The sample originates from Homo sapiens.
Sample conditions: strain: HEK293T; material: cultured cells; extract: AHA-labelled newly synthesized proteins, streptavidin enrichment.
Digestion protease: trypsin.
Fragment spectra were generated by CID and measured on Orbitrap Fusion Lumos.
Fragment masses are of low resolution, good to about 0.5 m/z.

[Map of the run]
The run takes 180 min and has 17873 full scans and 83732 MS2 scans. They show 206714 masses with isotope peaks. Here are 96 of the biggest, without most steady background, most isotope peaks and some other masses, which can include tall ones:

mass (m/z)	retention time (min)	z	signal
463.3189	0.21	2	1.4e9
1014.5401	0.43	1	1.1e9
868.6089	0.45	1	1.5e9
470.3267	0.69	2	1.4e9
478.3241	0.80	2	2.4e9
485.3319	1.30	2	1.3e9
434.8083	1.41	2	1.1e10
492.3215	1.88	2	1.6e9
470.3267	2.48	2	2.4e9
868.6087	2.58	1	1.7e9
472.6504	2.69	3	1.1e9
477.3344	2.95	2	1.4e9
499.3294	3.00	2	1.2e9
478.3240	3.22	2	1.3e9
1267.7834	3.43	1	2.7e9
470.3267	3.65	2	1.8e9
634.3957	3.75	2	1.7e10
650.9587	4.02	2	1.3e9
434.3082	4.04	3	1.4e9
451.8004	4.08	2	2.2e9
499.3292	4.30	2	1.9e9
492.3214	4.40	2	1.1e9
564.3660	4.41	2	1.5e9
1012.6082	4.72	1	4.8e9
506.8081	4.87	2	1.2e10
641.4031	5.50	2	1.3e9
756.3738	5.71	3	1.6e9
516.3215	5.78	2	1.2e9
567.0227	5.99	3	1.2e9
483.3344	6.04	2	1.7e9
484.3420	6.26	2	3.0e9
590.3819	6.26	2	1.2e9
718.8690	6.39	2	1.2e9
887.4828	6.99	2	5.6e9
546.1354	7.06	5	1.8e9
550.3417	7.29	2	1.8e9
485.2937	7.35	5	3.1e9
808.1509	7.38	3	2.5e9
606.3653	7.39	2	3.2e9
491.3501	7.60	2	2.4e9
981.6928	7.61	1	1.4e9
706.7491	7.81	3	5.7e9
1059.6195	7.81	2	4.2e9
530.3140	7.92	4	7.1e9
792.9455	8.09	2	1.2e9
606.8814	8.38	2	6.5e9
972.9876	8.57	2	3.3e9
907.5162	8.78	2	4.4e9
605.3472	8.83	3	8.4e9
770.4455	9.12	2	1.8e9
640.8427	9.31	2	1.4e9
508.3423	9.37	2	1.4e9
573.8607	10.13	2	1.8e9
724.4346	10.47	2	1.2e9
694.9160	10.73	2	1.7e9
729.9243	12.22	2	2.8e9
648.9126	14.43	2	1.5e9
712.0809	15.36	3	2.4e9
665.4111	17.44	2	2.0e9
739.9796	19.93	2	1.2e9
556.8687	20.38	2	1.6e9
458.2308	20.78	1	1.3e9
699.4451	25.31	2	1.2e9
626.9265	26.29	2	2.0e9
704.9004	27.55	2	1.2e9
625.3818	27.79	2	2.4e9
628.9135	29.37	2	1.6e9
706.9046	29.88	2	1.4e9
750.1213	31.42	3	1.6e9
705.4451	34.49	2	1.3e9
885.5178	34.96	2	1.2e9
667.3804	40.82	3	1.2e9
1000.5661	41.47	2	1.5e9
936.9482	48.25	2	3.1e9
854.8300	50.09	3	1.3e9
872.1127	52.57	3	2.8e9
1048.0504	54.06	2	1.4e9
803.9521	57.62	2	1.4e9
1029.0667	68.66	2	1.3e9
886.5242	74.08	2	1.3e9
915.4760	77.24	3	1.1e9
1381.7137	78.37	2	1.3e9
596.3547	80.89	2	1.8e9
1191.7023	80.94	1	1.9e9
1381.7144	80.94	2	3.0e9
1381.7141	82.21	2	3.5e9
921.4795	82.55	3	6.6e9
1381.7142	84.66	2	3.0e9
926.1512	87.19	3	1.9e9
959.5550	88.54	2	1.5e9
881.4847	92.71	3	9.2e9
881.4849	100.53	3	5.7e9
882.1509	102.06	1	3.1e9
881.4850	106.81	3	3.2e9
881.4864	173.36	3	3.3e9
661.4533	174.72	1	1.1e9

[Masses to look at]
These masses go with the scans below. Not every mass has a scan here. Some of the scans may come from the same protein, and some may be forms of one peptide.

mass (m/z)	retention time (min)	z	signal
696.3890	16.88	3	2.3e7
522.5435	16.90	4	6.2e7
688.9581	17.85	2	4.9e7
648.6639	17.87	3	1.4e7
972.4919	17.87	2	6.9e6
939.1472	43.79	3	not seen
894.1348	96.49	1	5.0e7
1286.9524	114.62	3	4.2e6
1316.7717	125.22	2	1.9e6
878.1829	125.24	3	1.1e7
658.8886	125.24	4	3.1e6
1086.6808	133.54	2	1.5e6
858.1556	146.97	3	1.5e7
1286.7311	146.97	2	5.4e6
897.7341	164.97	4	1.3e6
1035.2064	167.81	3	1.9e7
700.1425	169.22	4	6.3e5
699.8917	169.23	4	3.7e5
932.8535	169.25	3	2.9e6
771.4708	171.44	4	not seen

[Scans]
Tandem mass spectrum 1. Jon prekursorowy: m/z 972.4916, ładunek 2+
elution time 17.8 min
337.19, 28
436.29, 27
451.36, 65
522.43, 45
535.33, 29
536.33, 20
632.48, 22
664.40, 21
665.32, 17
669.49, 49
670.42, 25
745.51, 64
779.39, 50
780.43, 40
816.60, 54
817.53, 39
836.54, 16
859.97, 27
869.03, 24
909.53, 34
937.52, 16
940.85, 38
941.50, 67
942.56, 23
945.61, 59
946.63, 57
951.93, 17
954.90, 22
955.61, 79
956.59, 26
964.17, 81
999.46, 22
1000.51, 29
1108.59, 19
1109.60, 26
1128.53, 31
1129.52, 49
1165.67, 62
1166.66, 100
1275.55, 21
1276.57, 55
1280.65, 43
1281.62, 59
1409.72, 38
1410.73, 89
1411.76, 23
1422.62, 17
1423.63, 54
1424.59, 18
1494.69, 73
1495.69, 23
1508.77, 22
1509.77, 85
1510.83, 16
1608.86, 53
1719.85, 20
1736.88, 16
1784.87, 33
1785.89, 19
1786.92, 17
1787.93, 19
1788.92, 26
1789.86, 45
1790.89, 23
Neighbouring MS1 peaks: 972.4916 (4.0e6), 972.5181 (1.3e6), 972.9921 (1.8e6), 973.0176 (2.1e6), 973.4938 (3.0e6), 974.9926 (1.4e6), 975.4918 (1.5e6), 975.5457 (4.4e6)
Leading candidate: AHQVVEDGYEFFAK(tmtpro) (prob. 0.99)
Source protein: Serine/threonine-protein phosphatase PP1-gamma catalytic subunit (PPP1CC, P36873) (or a close relative)
Peak identities: b3 337.19, b4 436.29, y1 451.36, y2 522.43, b5 535.33, b6 664.40, y3 669.49, y3 13C 670.42, b7 779.39, y4 816.60, b8 836.54, y5 945.61, b9 999.46, y6 1108.59, b10 1128.53, y7 1165.67, b11 1275.55, y8 1280.65, y9 1409.72, b12 1422.62, y10 1508.77

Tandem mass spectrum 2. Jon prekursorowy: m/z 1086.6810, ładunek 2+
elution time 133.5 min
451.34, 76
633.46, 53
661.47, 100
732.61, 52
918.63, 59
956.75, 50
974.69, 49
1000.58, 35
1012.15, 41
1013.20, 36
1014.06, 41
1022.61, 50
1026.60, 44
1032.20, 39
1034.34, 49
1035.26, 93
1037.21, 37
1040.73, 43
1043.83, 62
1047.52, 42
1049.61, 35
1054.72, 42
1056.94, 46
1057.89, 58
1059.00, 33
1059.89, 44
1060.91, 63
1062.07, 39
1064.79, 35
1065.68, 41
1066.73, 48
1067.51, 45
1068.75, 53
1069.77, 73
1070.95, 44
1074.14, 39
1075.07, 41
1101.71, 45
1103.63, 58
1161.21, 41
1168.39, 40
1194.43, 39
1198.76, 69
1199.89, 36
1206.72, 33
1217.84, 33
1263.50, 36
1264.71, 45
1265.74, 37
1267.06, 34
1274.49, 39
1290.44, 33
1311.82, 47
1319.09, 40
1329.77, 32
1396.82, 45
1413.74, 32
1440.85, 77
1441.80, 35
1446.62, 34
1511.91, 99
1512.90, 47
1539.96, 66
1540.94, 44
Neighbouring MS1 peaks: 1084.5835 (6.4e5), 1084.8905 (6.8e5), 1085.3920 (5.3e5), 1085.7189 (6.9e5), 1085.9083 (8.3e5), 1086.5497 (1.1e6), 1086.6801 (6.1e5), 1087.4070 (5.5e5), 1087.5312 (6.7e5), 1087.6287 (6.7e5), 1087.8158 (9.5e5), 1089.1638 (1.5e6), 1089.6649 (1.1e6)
Leading candidate: (tmtpro)-LSQPILLELEAPLK(tmtpro) (prob. 0.99)
Source protein: Serine/threonine-protein phosphatase PP1-gamma catalytic subunit (PPP1CC, P36873) (or a close relative)
Peak identities: y1 451.34, b3 633.46, y3 661.47, y4 732.61, b6 956.75, y6 974.69, b7 1069.77, b7 13C 1070.95, y7 1103.63, b8 1198.76, b8 13C 1199.89, b9 1311.82, y9 1329.77, b10 1440.85, b10 13C 1441.80, b11 1511.91, b11 13C 1512.90, y11 1539.96, y11 13C 1540.94

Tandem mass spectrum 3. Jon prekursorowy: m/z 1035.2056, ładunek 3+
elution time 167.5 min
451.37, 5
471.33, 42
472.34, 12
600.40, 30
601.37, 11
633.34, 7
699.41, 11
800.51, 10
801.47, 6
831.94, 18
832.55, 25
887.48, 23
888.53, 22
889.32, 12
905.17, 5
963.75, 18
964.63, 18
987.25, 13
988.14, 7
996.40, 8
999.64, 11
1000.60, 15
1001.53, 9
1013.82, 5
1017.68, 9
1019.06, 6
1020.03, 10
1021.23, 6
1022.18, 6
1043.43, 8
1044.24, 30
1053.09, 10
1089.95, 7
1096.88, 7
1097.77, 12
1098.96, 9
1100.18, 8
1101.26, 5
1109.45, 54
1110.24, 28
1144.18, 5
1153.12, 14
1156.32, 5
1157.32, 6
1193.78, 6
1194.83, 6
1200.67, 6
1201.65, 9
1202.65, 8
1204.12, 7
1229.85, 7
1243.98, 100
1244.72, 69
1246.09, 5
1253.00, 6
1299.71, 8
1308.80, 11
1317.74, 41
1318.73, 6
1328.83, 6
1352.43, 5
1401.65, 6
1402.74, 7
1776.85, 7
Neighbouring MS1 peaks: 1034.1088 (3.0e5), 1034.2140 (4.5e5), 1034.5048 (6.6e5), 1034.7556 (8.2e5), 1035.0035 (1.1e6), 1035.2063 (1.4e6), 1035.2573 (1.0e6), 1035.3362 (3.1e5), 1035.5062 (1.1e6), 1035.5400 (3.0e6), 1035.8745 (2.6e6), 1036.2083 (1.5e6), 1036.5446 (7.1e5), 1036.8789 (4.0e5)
Leading candidate: (tmtpro)-VFQSSANYAENFIQSIISTVEPAQR (prob. 0.90)
Source protein: Phosphoglucomutase-1 (PGM1, P36871)
Peak identities: y4 471.33, y4 13C 472.34, y5 600.40, y5 13C 601.37, y6 699.41, y7 800.51, y7 13C 801.47, b12++ 831.94, y8 887.48, b15-H2O++ 987.25, b15++ 996.40, y9 1000.60, y9 13C 1001.53, b17++ 1109.45, y11 1200.67, b8 1201.65, b8 13C 1202.65, y22-H2O++ 1204.12, b20-H2O++ 1243.98, a9 1244.72, y12 1328.83, b10 1401.65

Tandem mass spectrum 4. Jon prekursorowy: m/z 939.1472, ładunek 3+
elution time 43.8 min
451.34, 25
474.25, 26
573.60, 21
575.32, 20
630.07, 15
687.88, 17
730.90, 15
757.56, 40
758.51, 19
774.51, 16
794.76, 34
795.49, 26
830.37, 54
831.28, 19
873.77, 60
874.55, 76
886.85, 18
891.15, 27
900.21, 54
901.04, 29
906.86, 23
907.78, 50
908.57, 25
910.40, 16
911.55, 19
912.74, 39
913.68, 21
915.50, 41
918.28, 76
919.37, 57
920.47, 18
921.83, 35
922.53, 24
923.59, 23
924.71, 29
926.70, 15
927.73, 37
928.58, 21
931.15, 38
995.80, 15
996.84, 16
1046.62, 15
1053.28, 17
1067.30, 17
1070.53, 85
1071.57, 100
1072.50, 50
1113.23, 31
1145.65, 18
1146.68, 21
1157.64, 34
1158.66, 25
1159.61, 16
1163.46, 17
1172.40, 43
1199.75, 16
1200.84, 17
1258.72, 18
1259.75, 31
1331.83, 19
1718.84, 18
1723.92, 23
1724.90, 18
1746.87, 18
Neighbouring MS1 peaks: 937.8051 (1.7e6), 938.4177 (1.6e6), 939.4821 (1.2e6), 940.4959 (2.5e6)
Leading candidate: (tmtpro)-EIGGGEAGAVIGGSAGASPPSTLTPDSR (prob. 0.90)
Source protein: Induced myeloid leukemia cell differentiation protein Mcl-1 (MCL1, Q07820)
Peak identities: y4 474.25, y5 575.32, b11++ 630.07, b16++ 794.76, b17++ 830.37, b18++ 873.77, b7 918.28, b7 13C 919.37, b19++ 921.83, b9 1046.62, y10 1070.53, b10 1145.65, y11 1157.64, y11 13C 1158.66, b11 1258.72

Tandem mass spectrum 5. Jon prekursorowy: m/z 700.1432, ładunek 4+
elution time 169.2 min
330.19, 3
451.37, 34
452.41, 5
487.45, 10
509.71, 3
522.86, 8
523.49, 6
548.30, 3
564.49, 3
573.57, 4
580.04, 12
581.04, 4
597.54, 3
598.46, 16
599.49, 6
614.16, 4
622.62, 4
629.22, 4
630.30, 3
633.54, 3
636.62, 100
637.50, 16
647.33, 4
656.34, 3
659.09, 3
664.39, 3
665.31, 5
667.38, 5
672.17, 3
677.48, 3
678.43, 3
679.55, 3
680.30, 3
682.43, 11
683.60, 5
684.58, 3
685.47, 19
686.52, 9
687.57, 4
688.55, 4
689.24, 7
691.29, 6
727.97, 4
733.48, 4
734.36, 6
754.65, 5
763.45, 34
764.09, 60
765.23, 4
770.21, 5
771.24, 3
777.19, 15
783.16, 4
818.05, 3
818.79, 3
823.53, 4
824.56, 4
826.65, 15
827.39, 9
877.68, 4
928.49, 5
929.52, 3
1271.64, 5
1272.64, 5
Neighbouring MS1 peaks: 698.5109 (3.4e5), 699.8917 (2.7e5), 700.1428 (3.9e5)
Leading candidate: (tmtpro)-WFGMFANLPIGIPYSISFK(tmtpro) as its M+1 isotope (prob. 0.85)
Source protein: Sphingolipid delta(4)-desaturase DES1 (DEGS1, O15121)
Peak identities: y1 451.37, y1 13C 452.41, b5++ 487.45, b7++ 580.04, y2 598.46, y2 13C 599.49, b8++ 636.62, b3-H2O 677.48, y3 685.47, y3 13C 686.52, y11++ 763.45, b12++ or b4 826.65, b8 1271.64

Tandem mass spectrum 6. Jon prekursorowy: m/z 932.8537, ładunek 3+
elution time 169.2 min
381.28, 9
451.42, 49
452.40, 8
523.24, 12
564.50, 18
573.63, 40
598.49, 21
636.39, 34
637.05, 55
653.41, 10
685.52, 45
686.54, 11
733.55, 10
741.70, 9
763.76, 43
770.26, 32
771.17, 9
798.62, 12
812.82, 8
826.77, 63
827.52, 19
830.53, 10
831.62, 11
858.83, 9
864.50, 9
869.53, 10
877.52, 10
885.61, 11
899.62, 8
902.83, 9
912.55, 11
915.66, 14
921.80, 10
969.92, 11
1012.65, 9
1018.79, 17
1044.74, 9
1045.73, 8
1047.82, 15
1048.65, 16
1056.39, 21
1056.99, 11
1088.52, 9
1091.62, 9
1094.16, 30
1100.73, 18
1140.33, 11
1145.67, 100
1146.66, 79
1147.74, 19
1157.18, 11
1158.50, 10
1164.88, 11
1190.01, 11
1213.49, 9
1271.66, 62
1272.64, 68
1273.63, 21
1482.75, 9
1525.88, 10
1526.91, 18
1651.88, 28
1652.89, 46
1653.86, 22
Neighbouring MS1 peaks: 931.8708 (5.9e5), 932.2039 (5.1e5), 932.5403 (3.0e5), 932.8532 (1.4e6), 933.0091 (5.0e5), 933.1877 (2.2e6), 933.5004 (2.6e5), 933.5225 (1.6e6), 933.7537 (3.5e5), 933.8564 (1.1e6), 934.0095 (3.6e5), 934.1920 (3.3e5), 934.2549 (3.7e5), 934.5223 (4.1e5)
Leading candidate: (tmtpro)-WFGMFANLPIGIPYSISFK(tmtpro) (prob. 0.99)
Source protein: Sphingolipid delta(4)-desaturase DES1 (DEGS1, O15121)
Peak identities: y1 451.42, y1 13C 452.40, y7++ 573.63, y2 598.49, b8++ 636.39, y3 685.52, y3 13C 686.54, b10++ 741.70, y11++ 763.76, b11++ 770.26, y4 798.62, b12++ 826.77, y5 885.61, y14++ 912.55, b6 1044.74, b16-H2O++ 1047.82, y6 1048.65, b16++ 1056.99, y7 1145.67, y7 13C 1146.66, b7 1158.50, b18-H2O++ 1164.88, b8 1271.66, y11 1525.88, b12 1651.88

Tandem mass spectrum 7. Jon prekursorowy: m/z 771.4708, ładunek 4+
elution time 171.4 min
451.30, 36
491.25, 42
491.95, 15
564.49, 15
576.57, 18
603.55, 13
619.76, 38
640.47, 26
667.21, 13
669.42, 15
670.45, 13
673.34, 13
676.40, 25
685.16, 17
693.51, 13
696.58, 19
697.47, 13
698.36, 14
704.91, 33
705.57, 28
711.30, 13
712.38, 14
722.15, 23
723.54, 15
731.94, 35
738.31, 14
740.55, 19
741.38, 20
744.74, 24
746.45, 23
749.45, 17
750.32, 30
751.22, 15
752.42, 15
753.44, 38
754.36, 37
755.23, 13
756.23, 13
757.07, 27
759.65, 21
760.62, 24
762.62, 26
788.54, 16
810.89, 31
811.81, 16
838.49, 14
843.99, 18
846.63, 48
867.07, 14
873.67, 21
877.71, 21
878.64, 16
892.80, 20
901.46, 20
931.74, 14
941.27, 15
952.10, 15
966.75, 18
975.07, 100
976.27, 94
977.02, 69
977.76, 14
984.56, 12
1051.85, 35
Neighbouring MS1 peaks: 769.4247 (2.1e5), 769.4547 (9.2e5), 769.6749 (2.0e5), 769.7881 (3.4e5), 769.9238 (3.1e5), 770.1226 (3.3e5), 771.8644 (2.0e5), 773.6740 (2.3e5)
Leading candidate: (tmtpro)-EK(tmtpro)DGLWAVLAWLSILATRK(tmtpro) (prob. 0.99)
Source protein: Phosphoglucomutase-1 (PGM1, P36871)
Peak identities: y1 451.30, b3++ 491.25, b5++ 576.57, b6++ 669.42, y9++ 696.58, b7++ 704.91, y10++ 731.94, y11++ 788.54, b9++ 810.89, b10++ 846.63, y13++ 873.67, y14++ 966.75, y16++ 1051.85

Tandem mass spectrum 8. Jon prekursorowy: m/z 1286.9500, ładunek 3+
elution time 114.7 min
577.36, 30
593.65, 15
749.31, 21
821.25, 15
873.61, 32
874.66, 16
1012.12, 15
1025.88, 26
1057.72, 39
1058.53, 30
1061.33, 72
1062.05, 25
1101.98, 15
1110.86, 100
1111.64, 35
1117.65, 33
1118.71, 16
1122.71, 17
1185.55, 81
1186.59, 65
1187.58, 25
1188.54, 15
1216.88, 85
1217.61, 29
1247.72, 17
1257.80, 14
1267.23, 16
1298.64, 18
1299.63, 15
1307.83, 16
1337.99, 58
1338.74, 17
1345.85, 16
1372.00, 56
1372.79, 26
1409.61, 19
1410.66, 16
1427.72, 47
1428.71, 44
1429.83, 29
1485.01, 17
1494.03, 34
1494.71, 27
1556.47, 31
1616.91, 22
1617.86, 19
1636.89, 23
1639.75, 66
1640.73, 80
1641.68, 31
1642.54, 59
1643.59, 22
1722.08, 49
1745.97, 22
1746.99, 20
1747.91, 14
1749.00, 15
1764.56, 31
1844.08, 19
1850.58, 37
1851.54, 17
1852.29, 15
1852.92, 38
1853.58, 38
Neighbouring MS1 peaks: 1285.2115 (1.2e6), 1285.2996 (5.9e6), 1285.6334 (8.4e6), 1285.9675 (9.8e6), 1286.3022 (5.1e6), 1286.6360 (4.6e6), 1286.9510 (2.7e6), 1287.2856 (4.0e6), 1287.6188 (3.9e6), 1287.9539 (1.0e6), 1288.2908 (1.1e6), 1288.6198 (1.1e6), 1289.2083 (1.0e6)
Leading candidate: no confident match

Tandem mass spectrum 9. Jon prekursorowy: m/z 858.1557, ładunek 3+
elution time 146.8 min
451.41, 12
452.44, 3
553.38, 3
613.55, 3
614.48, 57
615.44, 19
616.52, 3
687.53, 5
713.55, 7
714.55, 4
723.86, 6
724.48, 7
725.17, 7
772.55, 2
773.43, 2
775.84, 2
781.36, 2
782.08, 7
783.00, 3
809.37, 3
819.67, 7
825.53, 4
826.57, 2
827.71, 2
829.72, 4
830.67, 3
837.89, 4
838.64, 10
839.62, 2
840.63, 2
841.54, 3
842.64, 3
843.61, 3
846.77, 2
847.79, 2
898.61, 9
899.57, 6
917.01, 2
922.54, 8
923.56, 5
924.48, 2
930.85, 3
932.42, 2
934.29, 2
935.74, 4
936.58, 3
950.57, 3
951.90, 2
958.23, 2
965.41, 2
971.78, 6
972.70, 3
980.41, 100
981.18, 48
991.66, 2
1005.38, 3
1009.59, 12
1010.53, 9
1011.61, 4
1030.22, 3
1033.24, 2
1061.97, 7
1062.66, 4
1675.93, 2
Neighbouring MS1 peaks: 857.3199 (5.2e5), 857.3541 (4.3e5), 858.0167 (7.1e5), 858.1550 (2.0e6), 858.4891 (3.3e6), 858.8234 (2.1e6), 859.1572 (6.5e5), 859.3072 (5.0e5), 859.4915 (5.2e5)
Leading candidate: (tmtpro)-LEFDLSPLNLDIGQVYK(tmtpro) (prob. 0.99)
Source protein: L-aminoadipate-semialdehyde dehydrogenase-phosphopantetheinyl transferase (AASDHPPT, Q9NRN7)
Peak identities: y1 451.41, y1 13C 452.44, y2 614.48, y2 13C 615.44, y3 713.55, y3 13C 714.55, y4 841.54, y5 898.61, y5 13C 899.57, b5 922.54, b5 13C 923.56, b15++ 980.41, b6-H2O 991.66, b6 1009.59, b6 13C 1010.53

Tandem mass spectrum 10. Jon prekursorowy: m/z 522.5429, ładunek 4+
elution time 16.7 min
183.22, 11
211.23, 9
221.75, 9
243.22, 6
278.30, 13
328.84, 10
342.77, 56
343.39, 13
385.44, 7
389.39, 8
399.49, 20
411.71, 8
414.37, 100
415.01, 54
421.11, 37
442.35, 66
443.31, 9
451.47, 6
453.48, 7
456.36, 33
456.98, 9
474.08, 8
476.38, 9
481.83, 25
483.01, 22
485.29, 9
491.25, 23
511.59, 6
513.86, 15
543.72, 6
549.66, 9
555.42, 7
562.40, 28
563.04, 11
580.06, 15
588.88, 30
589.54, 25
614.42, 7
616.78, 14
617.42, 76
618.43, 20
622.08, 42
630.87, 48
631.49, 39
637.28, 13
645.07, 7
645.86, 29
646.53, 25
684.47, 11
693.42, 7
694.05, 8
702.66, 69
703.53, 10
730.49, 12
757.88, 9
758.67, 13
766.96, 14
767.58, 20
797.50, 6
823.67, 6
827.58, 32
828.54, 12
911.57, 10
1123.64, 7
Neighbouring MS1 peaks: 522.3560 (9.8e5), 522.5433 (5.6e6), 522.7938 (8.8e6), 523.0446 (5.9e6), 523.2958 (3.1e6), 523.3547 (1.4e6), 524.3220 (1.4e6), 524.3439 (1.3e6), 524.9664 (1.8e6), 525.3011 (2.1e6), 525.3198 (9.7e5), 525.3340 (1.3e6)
Leading candidate: (tmtpro)-HLEINPDHPIVETLR (prob. 0.99)
Source protein: Heat shock protein HSP 90-beta (HSP90AB1, P08238)
Peak identities: b1++ 221.75, b2++ 278.30, b3++ 342.77, y3 389.39, b4++ 399.49, a1 or y7++ 414.37, b8+++ 421.11, b1 442.35, b1 13C 443.31, b9+++ 453.48, b5++ 456.36, b10+++ 491.25, y14+++ 549.66, b2 555.42, b7++ 562.40, y10-H2O++ 580.06, y10++ 588.88, y5 617.42, y5 13C 618.43, b8-H2O++ 622.08, b8++ 630.87, y11++ 645.86, b3 684.47, y12-H2O++ 693.42, y12++ 702.66, y6 730.49, y13++ 766.96, b4 797.50, y14++ 823.67, y7 827.58, y7 13C 828.54, b5 911.57, b7 1123.64

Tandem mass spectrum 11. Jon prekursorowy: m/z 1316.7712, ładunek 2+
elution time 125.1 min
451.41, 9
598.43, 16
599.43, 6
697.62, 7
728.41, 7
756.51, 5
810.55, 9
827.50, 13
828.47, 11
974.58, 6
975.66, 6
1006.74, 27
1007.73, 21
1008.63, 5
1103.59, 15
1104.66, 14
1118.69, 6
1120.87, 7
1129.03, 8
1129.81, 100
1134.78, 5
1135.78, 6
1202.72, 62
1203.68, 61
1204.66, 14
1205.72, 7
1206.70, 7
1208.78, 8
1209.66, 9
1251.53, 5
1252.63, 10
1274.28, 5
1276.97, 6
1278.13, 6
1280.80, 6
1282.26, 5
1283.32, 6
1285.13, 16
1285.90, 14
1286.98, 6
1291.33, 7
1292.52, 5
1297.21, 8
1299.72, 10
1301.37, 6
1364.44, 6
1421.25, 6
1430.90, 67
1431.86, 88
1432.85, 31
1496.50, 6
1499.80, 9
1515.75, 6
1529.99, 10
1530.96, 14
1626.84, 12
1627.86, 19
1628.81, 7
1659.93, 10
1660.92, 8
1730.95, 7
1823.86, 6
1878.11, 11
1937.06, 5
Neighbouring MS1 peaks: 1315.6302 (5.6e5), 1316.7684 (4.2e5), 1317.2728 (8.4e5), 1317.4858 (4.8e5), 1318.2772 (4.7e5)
Leading candidate: (tmtpro)-APPSVFAEVPQAQPVLVFK(tmtpro) (prob. 0.98)
Source protein: Aspartate aminotransferase, cytoplasmic (GOT1, P17174)
Peak identities: y1 451.41, y2 598.43, y2 13C 599.43, y3 697.62, a5 728.41, b5 756.51, y4 810.55, b7 974.58, y6 1006.74, y6 13C 1007.73, b8 1103.59, y18++ 1129.03, y7 1134.78, b9 1202.72, b10 1299.72, y10 1430.90, y11 1529.99, b13 1626.84

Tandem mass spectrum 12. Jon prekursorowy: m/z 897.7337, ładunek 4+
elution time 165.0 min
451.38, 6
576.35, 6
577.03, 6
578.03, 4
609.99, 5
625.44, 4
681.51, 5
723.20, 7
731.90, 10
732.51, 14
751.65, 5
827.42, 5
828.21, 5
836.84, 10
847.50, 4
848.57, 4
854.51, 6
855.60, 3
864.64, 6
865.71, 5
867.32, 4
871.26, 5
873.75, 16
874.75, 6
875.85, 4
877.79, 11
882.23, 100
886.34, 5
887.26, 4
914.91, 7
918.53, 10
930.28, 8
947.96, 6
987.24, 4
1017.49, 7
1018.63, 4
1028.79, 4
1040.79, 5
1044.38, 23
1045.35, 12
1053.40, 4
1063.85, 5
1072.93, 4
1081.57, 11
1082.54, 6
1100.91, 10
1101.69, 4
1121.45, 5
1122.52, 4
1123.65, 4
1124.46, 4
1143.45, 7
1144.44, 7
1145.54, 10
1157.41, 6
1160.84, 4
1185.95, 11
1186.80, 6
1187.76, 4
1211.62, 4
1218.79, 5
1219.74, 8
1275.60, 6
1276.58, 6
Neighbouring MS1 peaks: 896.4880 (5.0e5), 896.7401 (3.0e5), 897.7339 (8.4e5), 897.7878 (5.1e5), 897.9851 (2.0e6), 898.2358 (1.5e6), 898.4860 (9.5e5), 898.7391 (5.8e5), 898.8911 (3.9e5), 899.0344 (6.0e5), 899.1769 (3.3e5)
Leading candidate: (tmtpro)-IRFPGFEPLTPWILDLLGHYAVM(ox)NNPTR (prob. 0.99)
Source protein: Interleukin enhancer-binding factor 2 (ILF2, Q12905)
Peak identities: b10++ 731.90, b19+++ 836.84, y7 847.50, b12++ 873.75, y8 918.53, b13++ 930.28, b15++ 1044.38, y9 1081.57, y9 13C 1082.54, b16++ 1100.91, b17++ 1157.41, b18++ 1185.95, y11 1275.60, y11 13C 1276.58

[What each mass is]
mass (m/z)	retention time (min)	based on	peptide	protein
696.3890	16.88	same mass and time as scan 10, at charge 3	(tmtpro)-HLEINPDHPIVETLR	HSP90AB1
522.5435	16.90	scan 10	(tmtpro)-HLEINPDHPIVETLR	HSP90AB1
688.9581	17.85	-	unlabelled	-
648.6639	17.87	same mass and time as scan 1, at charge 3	AHQVVEDGYEFFAK(tmtpro)	PPP1CC (or a close relative)
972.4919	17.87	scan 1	AHQVVEDGYEFFAK(tmtpro)	PPP1CC (or a close relative)
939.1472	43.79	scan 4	(tmtpro)-EIGGGEAGAVIGGSAGASPPSTLTPDSR	MCL1
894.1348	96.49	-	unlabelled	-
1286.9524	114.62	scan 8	unlabelled	-
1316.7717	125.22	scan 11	(tmtpro)-APPSVFAEVPQAQPVLVFK(tmtpro)	GOT1
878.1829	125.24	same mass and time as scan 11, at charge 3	(tmtpro)-APPSVFAEVPQAQPVLVFK(tmtpro)	GOT1
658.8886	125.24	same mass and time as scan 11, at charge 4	(tmtpro)-APPSVFAEVPQAQPVLVFK(tmtpro)	GOT1
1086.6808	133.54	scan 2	(tmtpro)-LSQPILLELEAPLK(tmtpro)	PPP1CC (or a close relative)
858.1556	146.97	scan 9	(tmtpro)-LEFDLSPLNLDIGQVYK(tmtpro)	AASDHPPT
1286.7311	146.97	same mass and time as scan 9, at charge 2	(tmtpro)-LEFDLSPLNLDIGQVYK(tmtpro)	AASDHPPT
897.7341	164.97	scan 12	(tmtpro)-IRFPGFEPLTPWILDLLGHYAVM(ox)NNPTR	ILF2
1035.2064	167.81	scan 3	(tmtpro)-VFQSSANYAENFIQSIISTVEPAQR	PGM1
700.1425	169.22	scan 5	(tmtpro)-WFGMFANLPIGIPYSISFK(tmtpro) as its M+1 isotope	DEGS1
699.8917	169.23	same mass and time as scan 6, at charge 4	(tmtpro)-WFGMFANLPIGIPYSISFK(tmtpro)	DEGS1
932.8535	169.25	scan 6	(tmtpro)-WFGMFANLPIGIPYSISFK(tmtpro)	DEGS1
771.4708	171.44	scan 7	(tmtpro)-EK(tmtpro)DGLWAVLAWLSILATRK(tmtpro)	PGM1

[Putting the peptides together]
- Scans 1 and 2: 2 peptides of Serine/threonine-protein phosphatase PP1-gamma catalytic subunit (PPP1CC, P36873). These scans cover residues 47-60 and 247-260 of its 323 residues. Each could also come from a close relative.
- Scans 3 and 7: 2 peptides of Phosphoglucomutase-1 (PGM1, P36871). These scans cover residues 28-52 and 388-406 of its 562 residues.